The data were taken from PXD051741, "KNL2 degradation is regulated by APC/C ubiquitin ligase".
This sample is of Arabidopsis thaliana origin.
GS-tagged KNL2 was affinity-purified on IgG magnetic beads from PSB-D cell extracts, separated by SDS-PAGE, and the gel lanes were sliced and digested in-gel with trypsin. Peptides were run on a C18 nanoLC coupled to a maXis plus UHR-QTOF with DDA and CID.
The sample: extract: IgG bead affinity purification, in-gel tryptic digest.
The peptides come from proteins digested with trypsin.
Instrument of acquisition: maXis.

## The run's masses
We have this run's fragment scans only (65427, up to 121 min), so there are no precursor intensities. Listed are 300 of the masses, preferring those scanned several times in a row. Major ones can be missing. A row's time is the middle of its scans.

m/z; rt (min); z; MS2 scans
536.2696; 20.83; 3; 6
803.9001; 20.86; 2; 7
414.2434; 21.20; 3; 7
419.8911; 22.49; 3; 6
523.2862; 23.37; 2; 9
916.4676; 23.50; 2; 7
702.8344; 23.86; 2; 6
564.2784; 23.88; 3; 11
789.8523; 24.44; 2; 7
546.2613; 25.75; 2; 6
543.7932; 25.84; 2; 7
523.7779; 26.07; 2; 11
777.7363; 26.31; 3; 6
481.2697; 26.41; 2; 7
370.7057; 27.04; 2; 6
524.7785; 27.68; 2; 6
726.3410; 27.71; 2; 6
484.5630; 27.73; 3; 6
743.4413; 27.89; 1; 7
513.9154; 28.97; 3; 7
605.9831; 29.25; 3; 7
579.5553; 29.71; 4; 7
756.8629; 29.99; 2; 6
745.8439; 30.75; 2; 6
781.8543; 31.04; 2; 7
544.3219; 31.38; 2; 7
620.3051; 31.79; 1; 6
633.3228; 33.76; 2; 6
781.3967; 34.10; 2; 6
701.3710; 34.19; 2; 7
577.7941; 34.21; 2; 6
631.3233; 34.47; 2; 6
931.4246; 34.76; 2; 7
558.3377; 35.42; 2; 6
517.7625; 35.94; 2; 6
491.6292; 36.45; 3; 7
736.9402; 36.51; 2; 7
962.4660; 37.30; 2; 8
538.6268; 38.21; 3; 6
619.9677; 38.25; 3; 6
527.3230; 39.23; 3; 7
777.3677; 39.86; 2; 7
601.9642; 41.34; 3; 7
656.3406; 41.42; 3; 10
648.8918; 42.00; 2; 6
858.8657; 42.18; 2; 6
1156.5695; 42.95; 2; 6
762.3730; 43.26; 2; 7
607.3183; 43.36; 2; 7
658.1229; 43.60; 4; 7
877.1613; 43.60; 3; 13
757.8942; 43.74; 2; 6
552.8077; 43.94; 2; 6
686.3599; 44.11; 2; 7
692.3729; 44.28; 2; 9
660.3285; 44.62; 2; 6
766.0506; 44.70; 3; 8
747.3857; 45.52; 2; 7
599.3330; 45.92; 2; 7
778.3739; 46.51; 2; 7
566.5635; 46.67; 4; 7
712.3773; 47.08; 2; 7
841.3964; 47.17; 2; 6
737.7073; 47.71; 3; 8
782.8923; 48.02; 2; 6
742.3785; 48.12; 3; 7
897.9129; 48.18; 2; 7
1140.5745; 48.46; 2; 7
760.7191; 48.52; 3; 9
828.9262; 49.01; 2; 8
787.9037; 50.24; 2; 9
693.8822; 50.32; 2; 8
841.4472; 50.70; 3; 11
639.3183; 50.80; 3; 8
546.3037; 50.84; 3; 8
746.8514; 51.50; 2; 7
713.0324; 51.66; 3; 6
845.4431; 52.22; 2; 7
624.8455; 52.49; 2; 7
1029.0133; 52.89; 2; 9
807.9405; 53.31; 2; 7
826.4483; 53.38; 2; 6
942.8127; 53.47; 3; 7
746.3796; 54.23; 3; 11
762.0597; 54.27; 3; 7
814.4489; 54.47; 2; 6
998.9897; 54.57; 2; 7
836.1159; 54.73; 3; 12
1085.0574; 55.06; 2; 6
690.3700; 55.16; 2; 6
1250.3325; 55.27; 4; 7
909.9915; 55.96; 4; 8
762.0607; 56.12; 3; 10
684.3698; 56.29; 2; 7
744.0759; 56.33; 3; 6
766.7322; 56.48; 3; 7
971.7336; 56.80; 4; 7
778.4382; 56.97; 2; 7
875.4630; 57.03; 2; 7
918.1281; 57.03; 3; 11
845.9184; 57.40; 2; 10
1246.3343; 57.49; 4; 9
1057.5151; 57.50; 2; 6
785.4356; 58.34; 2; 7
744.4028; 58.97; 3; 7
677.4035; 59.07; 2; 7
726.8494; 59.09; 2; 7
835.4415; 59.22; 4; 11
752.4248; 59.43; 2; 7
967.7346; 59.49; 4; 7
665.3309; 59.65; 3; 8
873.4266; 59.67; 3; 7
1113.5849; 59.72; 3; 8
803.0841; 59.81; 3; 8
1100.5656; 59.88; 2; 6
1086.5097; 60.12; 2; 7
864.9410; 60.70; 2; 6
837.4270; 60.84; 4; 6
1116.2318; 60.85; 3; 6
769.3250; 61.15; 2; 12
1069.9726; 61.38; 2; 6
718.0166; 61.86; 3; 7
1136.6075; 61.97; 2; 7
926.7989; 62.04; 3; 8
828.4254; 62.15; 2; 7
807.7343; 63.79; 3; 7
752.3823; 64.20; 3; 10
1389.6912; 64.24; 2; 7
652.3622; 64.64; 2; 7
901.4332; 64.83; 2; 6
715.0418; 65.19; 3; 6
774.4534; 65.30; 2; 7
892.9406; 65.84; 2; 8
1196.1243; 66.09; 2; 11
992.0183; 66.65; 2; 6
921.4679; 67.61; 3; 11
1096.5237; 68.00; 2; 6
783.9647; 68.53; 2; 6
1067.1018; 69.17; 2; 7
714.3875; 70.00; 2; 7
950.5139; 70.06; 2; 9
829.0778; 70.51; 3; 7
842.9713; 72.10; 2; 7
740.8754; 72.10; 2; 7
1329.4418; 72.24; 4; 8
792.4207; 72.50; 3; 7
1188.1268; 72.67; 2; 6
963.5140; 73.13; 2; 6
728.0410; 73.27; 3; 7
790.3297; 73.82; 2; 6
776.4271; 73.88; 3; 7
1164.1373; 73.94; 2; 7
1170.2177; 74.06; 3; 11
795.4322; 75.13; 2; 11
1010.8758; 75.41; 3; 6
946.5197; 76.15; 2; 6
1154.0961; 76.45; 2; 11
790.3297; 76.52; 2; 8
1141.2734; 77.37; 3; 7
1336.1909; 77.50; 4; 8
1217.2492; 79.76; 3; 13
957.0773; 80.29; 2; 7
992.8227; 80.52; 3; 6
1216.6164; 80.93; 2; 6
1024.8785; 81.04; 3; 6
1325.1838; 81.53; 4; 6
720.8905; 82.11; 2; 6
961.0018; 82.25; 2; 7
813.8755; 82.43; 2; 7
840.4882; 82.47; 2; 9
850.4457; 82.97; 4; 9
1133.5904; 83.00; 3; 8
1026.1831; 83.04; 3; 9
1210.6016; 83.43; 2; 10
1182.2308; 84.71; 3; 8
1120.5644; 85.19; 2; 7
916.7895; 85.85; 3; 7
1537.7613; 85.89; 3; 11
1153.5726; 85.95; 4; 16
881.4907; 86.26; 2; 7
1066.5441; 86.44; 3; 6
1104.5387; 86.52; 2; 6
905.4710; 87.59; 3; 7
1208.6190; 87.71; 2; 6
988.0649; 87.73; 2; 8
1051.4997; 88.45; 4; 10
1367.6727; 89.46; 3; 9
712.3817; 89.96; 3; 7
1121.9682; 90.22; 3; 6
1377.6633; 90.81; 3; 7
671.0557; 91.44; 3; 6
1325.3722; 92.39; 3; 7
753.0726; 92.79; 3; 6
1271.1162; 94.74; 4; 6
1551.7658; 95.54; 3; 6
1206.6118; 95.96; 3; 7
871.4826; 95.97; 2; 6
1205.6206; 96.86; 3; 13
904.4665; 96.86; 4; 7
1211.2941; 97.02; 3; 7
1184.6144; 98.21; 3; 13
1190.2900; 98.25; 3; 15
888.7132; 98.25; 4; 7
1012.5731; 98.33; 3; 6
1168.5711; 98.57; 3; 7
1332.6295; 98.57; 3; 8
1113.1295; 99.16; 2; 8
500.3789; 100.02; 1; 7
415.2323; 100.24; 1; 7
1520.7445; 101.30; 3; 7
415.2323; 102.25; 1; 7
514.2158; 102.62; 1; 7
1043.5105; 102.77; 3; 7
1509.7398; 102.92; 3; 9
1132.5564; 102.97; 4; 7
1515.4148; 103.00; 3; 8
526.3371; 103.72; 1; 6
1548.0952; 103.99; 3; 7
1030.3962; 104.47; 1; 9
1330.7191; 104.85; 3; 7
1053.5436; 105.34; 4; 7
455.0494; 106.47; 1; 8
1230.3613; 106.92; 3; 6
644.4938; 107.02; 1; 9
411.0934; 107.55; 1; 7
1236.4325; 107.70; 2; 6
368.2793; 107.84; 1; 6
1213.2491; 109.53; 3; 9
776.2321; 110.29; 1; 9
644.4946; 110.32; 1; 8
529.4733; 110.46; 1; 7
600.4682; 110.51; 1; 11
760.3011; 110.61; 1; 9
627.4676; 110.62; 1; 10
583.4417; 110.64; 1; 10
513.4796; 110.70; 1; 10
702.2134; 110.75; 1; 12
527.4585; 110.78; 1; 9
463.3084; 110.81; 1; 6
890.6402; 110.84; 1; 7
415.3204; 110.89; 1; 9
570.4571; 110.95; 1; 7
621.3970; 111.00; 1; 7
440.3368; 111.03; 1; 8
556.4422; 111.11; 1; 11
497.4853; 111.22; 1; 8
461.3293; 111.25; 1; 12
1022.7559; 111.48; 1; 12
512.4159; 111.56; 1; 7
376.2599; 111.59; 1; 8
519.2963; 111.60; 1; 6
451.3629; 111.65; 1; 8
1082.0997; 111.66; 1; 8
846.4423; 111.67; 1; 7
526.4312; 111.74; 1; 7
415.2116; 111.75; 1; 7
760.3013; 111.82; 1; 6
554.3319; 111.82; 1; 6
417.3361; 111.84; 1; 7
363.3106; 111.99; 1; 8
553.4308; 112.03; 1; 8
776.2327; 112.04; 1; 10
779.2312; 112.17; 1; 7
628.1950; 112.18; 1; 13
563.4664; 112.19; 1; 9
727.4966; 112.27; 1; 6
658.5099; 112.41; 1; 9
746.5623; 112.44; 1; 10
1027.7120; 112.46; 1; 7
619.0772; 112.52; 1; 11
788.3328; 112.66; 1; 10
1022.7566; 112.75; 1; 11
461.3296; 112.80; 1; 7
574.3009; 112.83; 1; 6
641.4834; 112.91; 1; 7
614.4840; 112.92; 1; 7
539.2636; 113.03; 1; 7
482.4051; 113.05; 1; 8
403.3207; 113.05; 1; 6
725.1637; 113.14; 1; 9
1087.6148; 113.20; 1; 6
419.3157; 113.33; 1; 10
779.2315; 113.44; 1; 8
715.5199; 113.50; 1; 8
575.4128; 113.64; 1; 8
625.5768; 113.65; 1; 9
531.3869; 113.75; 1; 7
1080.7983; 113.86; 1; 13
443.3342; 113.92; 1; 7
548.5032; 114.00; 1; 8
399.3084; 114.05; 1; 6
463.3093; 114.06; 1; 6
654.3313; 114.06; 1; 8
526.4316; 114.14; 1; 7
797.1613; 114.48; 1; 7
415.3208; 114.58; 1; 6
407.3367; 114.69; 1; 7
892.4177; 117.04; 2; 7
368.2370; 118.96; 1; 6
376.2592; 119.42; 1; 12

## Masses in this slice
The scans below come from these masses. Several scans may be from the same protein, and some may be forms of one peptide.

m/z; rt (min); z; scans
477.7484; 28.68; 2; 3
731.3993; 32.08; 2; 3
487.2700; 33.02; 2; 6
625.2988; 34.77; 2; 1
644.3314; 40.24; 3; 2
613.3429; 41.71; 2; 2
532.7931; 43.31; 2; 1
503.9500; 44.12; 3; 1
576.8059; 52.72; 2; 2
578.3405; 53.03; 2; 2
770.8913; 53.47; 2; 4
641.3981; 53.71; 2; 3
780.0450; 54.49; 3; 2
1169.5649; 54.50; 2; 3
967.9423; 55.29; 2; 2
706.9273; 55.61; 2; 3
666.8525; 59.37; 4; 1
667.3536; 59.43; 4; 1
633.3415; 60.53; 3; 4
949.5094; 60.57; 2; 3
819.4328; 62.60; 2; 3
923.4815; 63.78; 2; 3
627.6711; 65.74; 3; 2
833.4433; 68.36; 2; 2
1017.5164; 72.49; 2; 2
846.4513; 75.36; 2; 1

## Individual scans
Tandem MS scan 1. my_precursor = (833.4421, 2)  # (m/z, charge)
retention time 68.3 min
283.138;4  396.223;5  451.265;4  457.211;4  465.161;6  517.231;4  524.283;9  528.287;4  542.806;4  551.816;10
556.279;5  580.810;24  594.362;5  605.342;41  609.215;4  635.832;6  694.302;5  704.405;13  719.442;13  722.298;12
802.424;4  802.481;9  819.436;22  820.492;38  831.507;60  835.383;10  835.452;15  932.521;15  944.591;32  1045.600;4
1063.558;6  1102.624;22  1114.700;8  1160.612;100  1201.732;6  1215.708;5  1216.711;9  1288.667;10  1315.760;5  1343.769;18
Candidates, best first:
  ADYDSGIIPLAVLYR: 90%
What each peak is: y3 (451.265) | b4 (465.161) | b6 (609.215) | a7 (694.302) | b7 (722.298) | y7 (831.507) | b8 (835.383) | y8 (944.591) | y10 (1114.700) | y11 (1201.732)

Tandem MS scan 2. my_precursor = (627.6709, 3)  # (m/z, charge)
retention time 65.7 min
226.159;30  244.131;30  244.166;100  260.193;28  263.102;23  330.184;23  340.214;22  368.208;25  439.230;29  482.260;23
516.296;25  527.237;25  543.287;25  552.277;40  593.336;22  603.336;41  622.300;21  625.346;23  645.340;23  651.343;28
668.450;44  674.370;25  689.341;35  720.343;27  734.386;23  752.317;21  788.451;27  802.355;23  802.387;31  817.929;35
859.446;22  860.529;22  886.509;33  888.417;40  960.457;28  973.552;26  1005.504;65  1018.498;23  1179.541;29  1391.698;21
Candidates, best first:
  VFTIMEHYLQYLVPK: 90%
What each peak is: y2 (244.166) | b3-H2O (330.184) | y10(2+) (645.340) | y13(2+) (817.929) | b14-NH3(2+) (859.446) | y7 (860.529)

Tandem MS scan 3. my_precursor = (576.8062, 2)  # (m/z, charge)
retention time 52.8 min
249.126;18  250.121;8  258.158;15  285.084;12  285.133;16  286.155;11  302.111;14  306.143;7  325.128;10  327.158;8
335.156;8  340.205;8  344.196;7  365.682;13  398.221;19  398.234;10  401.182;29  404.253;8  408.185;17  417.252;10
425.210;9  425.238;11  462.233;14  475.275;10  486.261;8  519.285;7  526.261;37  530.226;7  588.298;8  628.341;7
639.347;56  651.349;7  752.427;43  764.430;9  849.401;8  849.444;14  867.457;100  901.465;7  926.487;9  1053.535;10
Candidates, best first:
  VWDILTYSR: 99%
What each peak is: a2 (258.158) | b2 (286.155) | internal-WD (302.111) | b3 (401.182) | y3-NH3 (408.185) | y3 (425.210) | y4 (526.261) | y5 (639.347) | y6 (752.427) | y7-H2O (849.444) | y7 (867.457) | y8 (1053.535)

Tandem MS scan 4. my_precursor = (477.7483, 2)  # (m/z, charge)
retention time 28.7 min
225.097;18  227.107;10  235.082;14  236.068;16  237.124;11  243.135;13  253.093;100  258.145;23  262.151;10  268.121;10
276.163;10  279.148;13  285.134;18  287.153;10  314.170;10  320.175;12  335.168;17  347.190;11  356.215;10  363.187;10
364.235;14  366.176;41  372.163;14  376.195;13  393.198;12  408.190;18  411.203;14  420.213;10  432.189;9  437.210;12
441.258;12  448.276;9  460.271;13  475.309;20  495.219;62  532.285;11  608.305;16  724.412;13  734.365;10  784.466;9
Candidates, best first: unassigned

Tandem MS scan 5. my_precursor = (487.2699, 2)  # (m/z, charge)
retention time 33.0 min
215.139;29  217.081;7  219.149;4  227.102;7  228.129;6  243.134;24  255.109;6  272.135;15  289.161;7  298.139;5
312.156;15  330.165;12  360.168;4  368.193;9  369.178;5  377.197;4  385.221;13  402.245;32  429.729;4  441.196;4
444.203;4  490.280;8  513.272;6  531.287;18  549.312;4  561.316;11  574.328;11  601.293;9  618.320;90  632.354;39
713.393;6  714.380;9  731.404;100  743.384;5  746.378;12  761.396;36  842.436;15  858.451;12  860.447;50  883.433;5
Candidates, best first:
  IEISELNR: 90%
What each peak is: a2 (215.139) | internal-SE (217.081) | b2 (243.134) | y2-NH3 (272.135) | y2 (289.161) | internal-EIS-H2O (312.156) | internal-EIS (330.165) | y3-NH3 (385.221) | y3 (402.245) | y4-H2O (513.272) | y4 (531.287) | y5-NH3 (601.293) | y5 (618.320) | y6-H2O (713.393) | y6-NH3 (714.380) | y6 (731.404) | y7-H2O (842.436) | y7 (860.447)

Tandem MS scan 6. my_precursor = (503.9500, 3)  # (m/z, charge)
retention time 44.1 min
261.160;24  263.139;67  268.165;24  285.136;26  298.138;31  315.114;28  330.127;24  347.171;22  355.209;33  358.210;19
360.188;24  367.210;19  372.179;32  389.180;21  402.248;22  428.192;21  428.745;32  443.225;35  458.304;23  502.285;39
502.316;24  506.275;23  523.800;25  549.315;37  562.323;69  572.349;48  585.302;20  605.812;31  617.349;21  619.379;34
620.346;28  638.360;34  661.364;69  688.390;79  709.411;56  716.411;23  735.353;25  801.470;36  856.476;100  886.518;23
Candidates, best first:
  LLC(+57.02)PGIFHNVALR: 90%
What each peak is: internal-PGI (268.165) | internal-C(+57.02)PG (315.114) | y6(2+) (355.209) | y7(2+) (428.745) | y4 (458.304) | y10(2+) (562.323) | y5 (572.349) | y6 (709.411) | y7 (856.476)

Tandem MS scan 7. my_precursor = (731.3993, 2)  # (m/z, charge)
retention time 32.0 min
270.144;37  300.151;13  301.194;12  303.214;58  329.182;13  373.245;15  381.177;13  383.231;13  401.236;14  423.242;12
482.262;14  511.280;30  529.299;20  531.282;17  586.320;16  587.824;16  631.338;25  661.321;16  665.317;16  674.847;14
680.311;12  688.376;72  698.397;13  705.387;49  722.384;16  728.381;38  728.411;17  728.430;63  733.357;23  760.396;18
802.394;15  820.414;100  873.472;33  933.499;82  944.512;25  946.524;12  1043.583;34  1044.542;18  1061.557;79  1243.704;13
Candidates, best first:
  LSSLQIDSSIDKR: 99%
What each peak is: b3-H2O (270.144) | y2 (303.214) | internal-SLQ (329.182) | a4 (373.245) | b4-H2O (383.231) | b4 (401.236) | b5-H2O (511.280) | b5 (529.299) | y9(2+) (531.282) | y10(2+) (587.824) | y11(2+) (631.338) | y6 (705.387) | parent-H2O(2+) (722.384) | y7-H2O (802.394) | y7 (820.414) | y8 (933.499) | y9 (1061.557)

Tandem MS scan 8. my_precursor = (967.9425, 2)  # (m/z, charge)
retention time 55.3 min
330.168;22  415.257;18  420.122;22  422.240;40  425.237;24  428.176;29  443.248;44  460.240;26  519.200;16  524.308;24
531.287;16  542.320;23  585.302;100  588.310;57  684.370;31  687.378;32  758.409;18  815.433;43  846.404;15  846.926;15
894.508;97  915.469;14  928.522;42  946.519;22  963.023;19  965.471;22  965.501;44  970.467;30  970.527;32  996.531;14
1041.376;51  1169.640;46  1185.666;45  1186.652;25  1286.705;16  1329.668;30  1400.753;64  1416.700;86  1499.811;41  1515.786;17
Candidates, best first:
  SDGC(+57.02)VSC(+57.02)FQPIVYFQK: 99%
What each peak is: b4 (420.122) | y3 (422.240) | y4 (585.302) | y5 (684.370) | y7 (894.508) | b9 (1041.376) | y9 (1169.640) | y10 (1329.668) | y11 (1416.700) | y12 (1515.786)

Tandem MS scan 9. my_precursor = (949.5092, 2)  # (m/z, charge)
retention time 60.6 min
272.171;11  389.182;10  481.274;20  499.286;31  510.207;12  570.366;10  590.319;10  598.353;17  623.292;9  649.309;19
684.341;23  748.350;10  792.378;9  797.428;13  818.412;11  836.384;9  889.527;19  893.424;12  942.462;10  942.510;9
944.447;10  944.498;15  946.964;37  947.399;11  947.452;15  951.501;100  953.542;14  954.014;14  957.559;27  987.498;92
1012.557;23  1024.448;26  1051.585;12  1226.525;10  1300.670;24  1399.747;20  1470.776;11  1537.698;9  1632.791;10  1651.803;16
Candidates, best first:
  GTVVAAVQDLFISEVHGR: 90%
What each peak is: b6-H2O (481.274) | b6 (499.286) | a7 (570.366) | b7 (598.353) | y6 (684.341) | y7 (797.428) | y8 (944.498) | y11 (1300.670) | y12 (1399.747) | y13 (1470.776)

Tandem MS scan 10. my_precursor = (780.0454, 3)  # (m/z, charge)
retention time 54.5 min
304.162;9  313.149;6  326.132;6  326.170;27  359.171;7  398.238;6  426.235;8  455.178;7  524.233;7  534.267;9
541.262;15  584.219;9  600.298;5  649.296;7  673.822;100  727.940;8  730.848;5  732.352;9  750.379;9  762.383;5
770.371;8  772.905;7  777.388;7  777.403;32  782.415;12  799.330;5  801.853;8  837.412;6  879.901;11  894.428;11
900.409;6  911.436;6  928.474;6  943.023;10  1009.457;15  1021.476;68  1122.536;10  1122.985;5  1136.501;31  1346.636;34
Candidates, best first:
  EAGFSPATTGPSILDGSTSSAAWK: 60%
What each peak is: y7 (750.379) | y8 (837.412) | y9 (894.428) | y10 (1009.457) | y11 (1122.536)

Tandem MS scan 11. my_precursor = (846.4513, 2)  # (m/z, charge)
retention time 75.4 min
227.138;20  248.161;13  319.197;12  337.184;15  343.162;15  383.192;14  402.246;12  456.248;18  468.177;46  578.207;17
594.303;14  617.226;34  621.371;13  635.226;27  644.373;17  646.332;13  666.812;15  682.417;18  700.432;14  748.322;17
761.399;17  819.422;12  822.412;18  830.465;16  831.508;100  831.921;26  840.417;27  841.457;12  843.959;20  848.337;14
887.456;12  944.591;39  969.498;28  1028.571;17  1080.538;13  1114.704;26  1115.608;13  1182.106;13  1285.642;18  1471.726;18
Candidates, best first:
  (+26.02)-ADYDSGIIPLAVLYR: 40%
What each peak is: b5 (578.207) | b6-H2O (617.226) | y5 (621.371) | b6 (635.226) | b7 (748.322) | y7 (831.508) | y8 (944.591) | y10 (1114.704)

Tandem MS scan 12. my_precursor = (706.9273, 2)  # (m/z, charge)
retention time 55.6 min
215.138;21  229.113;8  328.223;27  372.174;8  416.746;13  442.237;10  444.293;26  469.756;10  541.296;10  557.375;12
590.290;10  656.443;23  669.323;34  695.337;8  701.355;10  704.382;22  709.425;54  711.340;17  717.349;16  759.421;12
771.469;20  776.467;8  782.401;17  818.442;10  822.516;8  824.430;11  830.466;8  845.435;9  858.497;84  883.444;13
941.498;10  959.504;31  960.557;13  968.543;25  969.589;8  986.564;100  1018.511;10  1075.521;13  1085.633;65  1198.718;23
Candidates, best first:
  TLLVQSDVIGLVR: 99%
What each peak is: b2 (215.138) | b3 (328.223) | y4 (444.293) | y5 (557.375) | y6 (656.443) | y7 (771.469) | y8 (858.497) | y9-H2O (968.543) | y9 (986.564) | y10 (1085.633) | y11 (1198.718)

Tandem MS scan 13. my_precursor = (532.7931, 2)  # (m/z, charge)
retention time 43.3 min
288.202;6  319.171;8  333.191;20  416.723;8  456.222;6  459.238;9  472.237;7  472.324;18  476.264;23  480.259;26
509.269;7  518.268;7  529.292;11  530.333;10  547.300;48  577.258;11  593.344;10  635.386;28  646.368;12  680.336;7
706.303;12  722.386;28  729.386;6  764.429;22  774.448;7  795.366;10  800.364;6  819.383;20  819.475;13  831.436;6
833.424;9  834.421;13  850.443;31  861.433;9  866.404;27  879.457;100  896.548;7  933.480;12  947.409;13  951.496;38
Candidates, best first:
  ITQELFWK: 98%
What each peak is: y2 (333.191) | y6-H2O(2+) (416.723) | b4 (472.237) | y3 (480.259) | y4 (593.344) | y5 (722.386) | y6-NH3 (833.424) | y6 (850.443) | y7-H2O (933.480) | y7 (951.496)
Probable second peptide in the scan: AIDEYAILR, 2+, precursor 532.29. Ions: y2 (288.202) | y4 (472.324) | y5 (635.386) | y6 (764.429) | y7 (879.457)

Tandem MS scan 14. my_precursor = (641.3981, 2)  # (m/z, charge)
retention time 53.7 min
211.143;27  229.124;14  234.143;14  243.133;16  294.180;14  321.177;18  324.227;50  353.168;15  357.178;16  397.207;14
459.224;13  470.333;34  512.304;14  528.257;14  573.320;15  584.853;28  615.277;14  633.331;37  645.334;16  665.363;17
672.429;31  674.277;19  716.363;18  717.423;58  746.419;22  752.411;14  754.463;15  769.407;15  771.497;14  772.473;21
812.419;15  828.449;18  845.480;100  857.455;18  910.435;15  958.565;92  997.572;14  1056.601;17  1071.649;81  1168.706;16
Candidates, best first:
  LPLLQTLQISR: 99%
What each peak is: b2 (211.143) | b3 (324.227) | y10(2+) (584.853) | y6 (717.423) | y7-NH3 (828.449) | y7 (845.480) | y8 (958.565) | y9 (1071.649) | y10 (1168.706)

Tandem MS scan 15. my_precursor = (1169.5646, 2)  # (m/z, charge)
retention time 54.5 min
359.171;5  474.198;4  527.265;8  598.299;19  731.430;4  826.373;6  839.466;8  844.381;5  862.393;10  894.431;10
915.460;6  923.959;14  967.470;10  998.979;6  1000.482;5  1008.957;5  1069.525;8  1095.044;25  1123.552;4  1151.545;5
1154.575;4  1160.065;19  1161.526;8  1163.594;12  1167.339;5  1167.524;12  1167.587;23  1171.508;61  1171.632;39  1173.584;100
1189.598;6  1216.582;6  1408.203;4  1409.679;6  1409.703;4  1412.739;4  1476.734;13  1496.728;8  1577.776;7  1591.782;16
Candidates, best first:
  EAGFSPATTGPSILDGSTSSAAWK: 90%
What each peak is: b5-H2O (474.198) | b9-H2O (844.381) | b9 (862.393) | y9 (894.431) | y19(2+) (923.959) | y20(2+) (967.470) | y22(2+) (1069.525) | b13 (1216.582) | y15 (1476.734) | y16 (1577.776)

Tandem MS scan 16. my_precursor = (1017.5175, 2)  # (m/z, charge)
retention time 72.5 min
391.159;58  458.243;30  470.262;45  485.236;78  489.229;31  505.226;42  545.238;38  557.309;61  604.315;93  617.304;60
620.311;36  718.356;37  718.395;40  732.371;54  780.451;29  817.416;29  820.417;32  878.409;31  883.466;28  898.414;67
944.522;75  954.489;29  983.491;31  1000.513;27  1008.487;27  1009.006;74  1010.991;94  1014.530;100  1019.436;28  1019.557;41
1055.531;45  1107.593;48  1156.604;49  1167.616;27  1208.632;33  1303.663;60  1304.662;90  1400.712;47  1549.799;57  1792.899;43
Candidates, best first:
  LQNEFVFTTAEYMLSLK: 90%
What each peak is: internal-NEF (391.159) | b4 (485.236) | y7 (883.466) | y8 (954.489) | parent-NH3(2+) (1009.006) | y9 (1055.531) | y10 (1156.604) | y11 (1303.663) | y11 M+1 (1304.662) | y13 (1549.799) | y15 (1792.899)

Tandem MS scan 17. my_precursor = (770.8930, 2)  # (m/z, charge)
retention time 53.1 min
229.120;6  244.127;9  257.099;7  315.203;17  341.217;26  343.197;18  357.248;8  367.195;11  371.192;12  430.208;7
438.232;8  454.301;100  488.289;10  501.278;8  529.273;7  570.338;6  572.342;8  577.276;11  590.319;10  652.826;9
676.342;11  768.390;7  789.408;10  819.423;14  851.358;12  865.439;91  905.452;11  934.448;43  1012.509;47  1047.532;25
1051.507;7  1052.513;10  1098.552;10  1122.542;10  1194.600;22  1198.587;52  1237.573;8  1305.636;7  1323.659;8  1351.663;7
Candidates, best first:
  VSGVWFPYTTVER: 90%
What each peak is: b3 (244.127) | a4 (315.203) | b4 (343.197) | internal-SGVW (430.208) | a5 (501.278) | b5 (529.273) | b6 (676.342) | y6 (768.390) | y7 (865.439) | y8 (1012.509) | y9 (1198.587)

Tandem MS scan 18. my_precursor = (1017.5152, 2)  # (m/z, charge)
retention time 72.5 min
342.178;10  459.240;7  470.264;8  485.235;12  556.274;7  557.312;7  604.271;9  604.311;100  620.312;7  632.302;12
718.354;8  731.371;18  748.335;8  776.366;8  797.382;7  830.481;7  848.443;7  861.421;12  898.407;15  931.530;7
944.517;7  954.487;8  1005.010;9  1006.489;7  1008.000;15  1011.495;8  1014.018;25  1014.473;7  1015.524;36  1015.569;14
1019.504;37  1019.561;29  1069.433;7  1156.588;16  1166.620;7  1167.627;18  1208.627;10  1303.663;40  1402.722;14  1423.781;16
The same precursor as scan 16 and at about the same time. Shared peaks include that scan's b4, y8, y10 and y11.
Candidates, best first:
  LQNEFVFTTAEYMLSLK: 90%
What each peak is: b4 (485.235) | a5 (604.311) | b5 (632.302) | b6 (731.371) | b7-NH3 (861.421) | y8 (954.487) | y10 (1156.588) | y11 (1303.663) | y12 (1402.722)

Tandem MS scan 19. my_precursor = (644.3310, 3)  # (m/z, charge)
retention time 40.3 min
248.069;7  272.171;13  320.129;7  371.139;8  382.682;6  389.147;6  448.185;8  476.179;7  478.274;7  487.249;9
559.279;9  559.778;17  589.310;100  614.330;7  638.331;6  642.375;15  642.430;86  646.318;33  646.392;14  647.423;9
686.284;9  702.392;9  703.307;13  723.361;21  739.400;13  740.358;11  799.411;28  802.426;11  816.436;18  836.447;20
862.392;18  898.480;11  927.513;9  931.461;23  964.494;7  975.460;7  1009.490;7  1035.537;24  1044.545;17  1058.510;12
Candidates, best first:
  SSSHDLLLTTHSLFSSAK: 60%
What each peak is: parent-H2O(3+) (638.331) | y7 (739.400) | b7 (740.358)

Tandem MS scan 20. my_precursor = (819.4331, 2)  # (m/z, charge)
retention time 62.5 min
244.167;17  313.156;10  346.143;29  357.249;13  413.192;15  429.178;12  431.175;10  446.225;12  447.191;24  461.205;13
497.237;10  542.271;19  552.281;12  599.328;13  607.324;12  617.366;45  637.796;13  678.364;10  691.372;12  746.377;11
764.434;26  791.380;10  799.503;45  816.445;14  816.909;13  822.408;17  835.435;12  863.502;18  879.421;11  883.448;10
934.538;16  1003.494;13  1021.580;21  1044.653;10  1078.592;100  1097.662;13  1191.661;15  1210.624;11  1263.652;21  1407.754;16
Candidates, best first:
  MVDTLGSAVFPYLPK: 99%
What each peak is: y2 (244.167) | b3 (346.143) | y3 (357.249) | b4-H2O (429.178) | b4 (447.191) | y5 (617.366) | y6 (764.434) | y7 (863.502) | y8 (934.538) | b10-H2O (1003.494) | y9 (1021.580) | y10 (1078.592) | y13 (1407.754)

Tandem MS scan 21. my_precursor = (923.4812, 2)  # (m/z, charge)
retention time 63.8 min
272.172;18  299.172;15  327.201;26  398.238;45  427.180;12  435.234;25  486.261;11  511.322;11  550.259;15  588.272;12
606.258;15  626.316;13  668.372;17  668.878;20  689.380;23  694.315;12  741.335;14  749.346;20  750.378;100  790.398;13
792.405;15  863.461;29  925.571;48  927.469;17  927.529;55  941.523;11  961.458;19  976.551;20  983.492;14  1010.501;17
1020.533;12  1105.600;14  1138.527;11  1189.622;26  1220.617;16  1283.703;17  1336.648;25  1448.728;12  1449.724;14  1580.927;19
Candidates, best first:
  VLNALDDELISLDYPR: 99%
What each peak is: y2 (272.172) | internal-LNA (299.172) | b3 (327.201) | b4 (398.238) | y3 (435.234) | b5 (511.322) | y4 (550.259) | y6 (750.378) | y7 (863.461) | y8 (976.551) | b9 (983.492) | y9 (1105.600) | y10 (1220.617) | y12 (1448.728) | y12 M+1 (1449.724)

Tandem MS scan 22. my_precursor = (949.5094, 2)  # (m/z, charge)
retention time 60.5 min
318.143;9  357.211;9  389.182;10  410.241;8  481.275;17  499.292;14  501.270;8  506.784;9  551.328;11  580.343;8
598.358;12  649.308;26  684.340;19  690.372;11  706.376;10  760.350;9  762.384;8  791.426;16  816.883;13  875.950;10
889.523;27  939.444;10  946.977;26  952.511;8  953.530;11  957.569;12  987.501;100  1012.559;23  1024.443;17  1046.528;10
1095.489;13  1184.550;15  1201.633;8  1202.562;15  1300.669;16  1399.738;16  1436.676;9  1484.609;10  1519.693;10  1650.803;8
Same precursor as scan 9 and at about the same time. The peaks in common include that scan's b6, b7, y6, y11 and y12.
Candidates, best first:
  GTVVAAVQDLFISEVHGR: 60%
What each peak is: b4 (357.211) | b5-H2O (410.241) | b6-H2O (481.275) | b6 (499.292) | b7-H2O (580.343) | b7 (598.358) | y6 (684.340) | y11 (1300.669) | y12 (1399.738)

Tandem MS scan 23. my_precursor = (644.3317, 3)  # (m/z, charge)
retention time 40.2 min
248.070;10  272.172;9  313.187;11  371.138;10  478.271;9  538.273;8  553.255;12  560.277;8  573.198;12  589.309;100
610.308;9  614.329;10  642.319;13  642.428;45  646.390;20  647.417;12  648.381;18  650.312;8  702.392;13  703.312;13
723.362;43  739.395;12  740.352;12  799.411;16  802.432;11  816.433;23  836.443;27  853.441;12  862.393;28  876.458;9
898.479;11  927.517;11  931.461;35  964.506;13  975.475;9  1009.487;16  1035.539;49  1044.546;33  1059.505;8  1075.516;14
Candidates, best first:
  SSSHDLLLTTHSLFSSAK: 60%
What each peak is: y7 (739.395) | b7 (740.352) | b8 (853.441) | y8 (876.458)

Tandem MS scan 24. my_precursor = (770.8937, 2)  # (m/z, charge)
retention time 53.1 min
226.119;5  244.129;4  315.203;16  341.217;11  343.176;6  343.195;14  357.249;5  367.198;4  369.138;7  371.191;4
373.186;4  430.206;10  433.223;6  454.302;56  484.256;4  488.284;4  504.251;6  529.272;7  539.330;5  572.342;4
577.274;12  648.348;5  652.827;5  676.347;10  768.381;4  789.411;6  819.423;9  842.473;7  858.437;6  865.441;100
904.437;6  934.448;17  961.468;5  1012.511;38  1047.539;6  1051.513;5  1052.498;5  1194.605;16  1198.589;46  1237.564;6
Same precursor as scan 17 and at about the same time. Shared peaks include scan 17's b3, b4, b5, b6, y6, y7, y8 and y9.
Candidates, best first:
  VSGVWFPYTTVER: 90%
What each peak is: b3-H2O (226.119) | b3 (244.129) | a4 (315.203) | internal-GVW (343.176) | b4 (343.195) | internal-SGVW (430.206) | y7(2+) (433.223) | b5 (529.272) | a6 (648.348) | b6 (676.347) | y6 (768.381) | y7 (865.441) | y8 (1012.511) | y9 (1198.589)

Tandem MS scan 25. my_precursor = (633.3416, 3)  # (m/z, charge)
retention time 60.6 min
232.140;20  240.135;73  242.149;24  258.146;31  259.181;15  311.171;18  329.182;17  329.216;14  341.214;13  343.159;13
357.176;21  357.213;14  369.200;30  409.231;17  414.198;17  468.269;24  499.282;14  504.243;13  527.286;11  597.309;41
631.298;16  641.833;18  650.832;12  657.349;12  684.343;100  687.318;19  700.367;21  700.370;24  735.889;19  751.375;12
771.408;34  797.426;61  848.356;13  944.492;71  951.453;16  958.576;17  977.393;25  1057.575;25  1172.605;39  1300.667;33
Same neutral mass as scan 9, in a different charge state and at about the same time. Shared peaks include scan 9's b6, y6, y7, y8 and y11.
Candidates, best first:
  GTVVAAVQDLFISEVHGR: 99%
What each peak is: y2 (232.140) | b3-H2O (240.135) | internal-VAA (242.149) | b3 (258.146) | a4 (329.216) | internal-VQD (343.159) | internal-QDL (357.176) | b4 (357.213) | y3 (369.200) | internal-AVQD (414.198) | y4 (468.269) | b6 (499.282) | internal-QDLF (504.243) | y5 (597.309) | y11-H2O(2+) (641.833) | y11(2+) (650.832) | y6 (684.343) | y12(2+) (700.370) | y13(2+) (735.889) | y14(2+) (771.408) | y7 (797.426) | y8 (944.492) | y9 (1057.575) | y10 (1172.605) | y11 (1300.667)

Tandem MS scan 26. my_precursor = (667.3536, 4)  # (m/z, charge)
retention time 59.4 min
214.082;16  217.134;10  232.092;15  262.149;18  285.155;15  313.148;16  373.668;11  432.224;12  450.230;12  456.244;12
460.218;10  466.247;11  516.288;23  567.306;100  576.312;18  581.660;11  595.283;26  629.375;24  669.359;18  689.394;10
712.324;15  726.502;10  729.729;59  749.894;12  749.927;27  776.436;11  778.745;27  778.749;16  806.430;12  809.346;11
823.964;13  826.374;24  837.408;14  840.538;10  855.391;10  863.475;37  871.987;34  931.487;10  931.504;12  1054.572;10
Candidates, best first:
  SGSVFPLDHLIHLDVRPYLNESR as its M+2 isotope: 90%
What each peak is: b3-H2O (214.082) | b3 (232.092) | y2 (262.149) | b4-H2O (313.148) | b5-H2O (460.218) | y9(2+) (567.306) | internal-PLDHL (576.312) | internal-PLDHLI (689.394) | y18(3+) (729.729) | y12(2+) (749.894) | y19(3+) (778.749) | y13(2+) (806.430) | y15(2+) (931.504)

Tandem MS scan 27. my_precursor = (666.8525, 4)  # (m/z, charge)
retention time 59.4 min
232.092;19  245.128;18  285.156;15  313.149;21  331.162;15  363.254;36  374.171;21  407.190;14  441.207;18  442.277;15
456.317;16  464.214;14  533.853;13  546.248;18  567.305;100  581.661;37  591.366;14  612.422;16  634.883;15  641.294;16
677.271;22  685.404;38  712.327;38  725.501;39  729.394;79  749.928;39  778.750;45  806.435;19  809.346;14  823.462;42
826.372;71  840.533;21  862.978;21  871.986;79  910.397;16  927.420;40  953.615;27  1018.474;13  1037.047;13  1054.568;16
Candidates, best first:
  SGSVFPLDHLIHLDVRPYLNESR: 60%
What each peak is: b3 (232.092) | y2-NH3 (245.128) | b4-H2O (313.149) | b4 (331.162) | y3-NH3 (374.171) | y9(2+) (567.305) | y19(3+) (778.750) | y13(2+) (806.435) | y14(2+) (862.978) | y17-NH3(2+) (1037.047)

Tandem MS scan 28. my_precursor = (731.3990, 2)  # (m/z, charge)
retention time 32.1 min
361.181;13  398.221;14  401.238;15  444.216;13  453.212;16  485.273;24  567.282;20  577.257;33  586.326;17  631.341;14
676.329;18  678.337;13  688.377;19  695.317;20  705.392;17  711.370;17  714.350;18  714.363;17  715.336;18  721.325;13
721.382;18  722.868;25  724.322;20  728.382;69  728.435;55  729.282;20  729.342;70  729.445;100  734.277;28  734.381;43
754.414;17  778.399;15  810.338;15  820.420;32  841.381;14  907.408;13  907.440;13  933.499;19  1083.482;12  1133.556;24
The same precursor as scan 7 and at about the same time. Recurring here: that scan's b4, y6, y7, y8 and y11(2+).
Candidates, best first:
  LSSLQIDSSIDKR: 90%
What each peak is: b4 (401.238) | y11(2+) (631.341) | y6 (705.392) | y7 (820.420) | y8 (933.499)

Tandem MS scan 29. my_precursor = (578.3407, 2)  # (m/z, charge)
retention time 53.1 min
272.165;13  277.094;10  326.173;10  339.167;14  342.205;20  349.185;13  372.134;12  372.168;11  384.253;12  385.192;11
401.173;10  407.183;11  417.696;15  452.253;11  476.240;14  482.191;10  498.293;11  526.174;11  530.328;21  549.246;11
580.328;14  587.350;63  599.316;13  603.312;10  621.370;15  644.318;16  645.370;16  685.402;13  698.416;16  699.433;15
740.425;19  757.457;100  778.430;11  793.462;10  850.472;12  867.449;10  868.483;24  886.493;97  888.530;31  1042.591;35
Candidates, best first:
  LGVEGIGEILR: 99%
What each peak is: y6-NH3(2+) (342.205) | y4 (530.328) | y5 (587.350) | y7-NH3 (740.425) | y7 (757.457) | b9-H2O (850.472) | b9 (868.483) | y8 (886.493) | y10 (1042.591)

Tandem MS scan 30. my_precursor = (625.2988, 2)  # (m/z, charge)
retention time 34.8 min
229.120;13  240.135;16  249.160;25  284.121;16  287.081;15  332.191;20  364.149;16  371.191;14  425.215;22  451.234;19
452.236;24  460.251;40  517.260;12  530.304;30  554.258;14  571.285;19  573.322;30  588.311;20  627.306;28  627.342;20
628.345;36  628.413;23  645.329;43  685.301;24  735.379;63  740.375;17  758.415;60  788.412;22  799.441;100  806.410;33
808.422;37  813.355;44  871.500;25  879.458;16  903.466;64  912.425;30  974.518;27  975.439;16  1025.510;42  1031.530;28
Candidates, best first:
  GC(+57.02)C(+57.02)LLDQVQR as its M+1 isotope: 99%
What each peak is: y4 (530.304) | y5 (645.329) | y6 (758.415) | y7 (871.500) | y8 (1031.530)

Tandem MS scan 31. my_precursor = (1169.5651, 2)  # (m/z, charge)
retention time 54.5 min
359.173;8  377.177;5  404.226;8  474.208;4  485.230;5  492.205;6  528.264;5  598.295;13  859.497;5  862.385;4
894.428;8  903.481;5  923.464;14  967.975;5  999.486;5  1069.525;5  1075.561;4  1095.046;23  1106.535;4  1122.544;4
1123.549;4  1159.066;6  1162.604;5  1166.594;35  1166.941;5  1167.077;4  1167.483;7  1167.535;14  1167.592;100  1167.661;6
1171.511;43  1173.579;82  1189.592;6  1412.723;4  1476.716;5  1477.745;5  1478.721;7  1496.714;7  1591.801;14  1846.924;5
The same precursor as scan 15 and at about the same time. Recurring here: scan 15's b9, y9, y15 and y22(2+).
Candidates, best first:
  EAGFSPATTGPSILDGSTSSAAWK: 90%
What each peak is: y3 (404.226) | b5-H2O (474.208) | b5 (492.205) | b9 (862.385) | y9 (894.428) | y22(2+) (1069.525) | y11 (1122.544) | y11 M+1 (1123.549) | y15 (1476.716) | y19 (1846.924)

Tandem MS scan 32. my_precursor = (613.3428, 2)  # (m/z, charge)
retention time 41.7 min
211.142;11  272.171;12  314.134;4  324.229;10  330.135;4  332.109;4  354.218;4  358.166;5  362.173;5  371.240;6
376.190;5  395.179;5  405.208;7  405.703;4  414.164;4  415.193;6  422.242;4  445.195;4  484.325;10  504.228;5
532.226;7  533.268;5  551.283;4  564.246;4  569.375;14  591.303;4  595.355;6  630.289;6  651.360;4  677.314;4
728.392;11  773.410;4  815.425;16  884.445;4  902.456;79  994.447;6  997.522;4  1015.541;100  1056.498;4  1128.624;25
Candidates, best first:
  PIISSDEIVPR: 99%
What each peak is: b2 (211.142) | y2 (272.171) | b3 (324.229) | internal-SDE (332.109) | y3 (371.240) | internal-SDEI (445.195) | y4 (484.325) | y5-H2O (595.355) | y6 (728.392) | y7 (815.425) | y8-H2O (884.445) | y8 (902.456) | y9-H2O (997.522) | y9 (1015.541) | y10 (1128.624)

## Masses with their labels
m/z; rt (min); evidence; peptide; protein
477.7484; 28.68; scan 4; unlabelled; -
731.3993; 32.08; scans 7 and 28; LSSLQIDSSIDKR; NUP160
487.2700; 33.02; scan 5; IEISELNR; KRT1 of Homo sapiens (or a close relative), a contaminant
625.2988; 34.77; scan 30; GC(+57.02)C(+57.02)LLDQVQR as its M+1 isotope; NUP160
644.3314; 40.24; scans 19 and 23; SSSHDLLLTTHSLFSSAK (uncertain); NUP160, if the peptide is right
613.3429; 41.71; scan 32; PIISSDEIVPR; NUP160
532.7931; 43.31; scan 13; ITQELFWK; NUP160
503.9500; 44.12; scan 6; LLC(+57.02)PGIFHNVALR; NUP160
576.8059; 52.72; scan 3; VWDILTYSR; NUP160
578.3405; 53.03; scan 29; LGVEGIGEILR; ARM repeat superfamily protein (Q9LHK2)
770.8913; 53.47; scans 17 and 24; VSGVWFPYTTVER; NUP160
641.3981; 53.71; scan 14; LPLLQTLQISR; PSD
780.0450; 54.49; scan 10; EAGFSPATTGPSILDGSTSSAAWK (uncertain); NUP160, if the peptide is right
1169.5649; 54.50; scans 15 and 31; EAGFSPATTGPSILDGSTSSAAWK; NUP160
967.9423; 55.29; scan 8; SDGC(+57.02)VSC(+57.02)FQPIVYFQK; NUP160
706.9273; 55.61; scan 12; TLLVQSDVIGLVR; NUP160
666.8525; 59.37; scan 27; SGSVFPLDHLIHLDVRPYLNESR (uncertain); NUP160, if the peptide is right
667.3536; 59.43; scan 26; SGSVFPLDHLIHLDVRPYLNESR as its M+2 isotope; NUP160
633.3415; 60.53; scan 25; GTVVAAVQDLFISEVHGR; NUP160
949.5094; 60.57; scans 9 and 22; GTVVAAVQDLFISEVHGR; NUP160
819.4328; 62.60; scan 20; MVDTLGSAVFPYLPK; PSD
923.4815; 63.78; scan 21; VLNALDDELISLDYPR; PSD
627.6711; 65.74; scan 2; VFTIMEHYLQYLVPK; NUP160
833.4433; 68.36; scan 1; ADYDSGIIPLAVLYR; NUP160
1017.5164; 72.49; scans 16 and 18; LQNEFVFTTAEYMLSLK; NUP160
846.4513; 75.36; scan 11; (+26.02)-ADYDSGIIPLAVLYR (only a guess); NUP160, if the peptide is right

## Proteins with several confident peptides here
- Scans 1, 2, 3, 6, 7, 8, 9, 12, 13, 15, 16, 17, 18, 24, 25, 26, 28, 30, 31 and 32: 15 peptides of Nuclear pore complex protein NUP160 (NUP160, Q9C811). These scans cover residues 151-173, 189-204, 222-239, 253-261, 285-299, 424-436, 502-514, 586-596, 657-671, 770-782, 901-910, 947-970, 1091-1098, 1219-1235 and 1434-1446 of its 1495 residues. Scans 10, 11, 19, 22, 23 and 27 may belong here too.
- Scans 14, 20 and 21: 3 peptides of Exportin-T (PSD, Q7PC79). These scans cover residues 153-168, 273-283 and 718-732 of its 988 residues.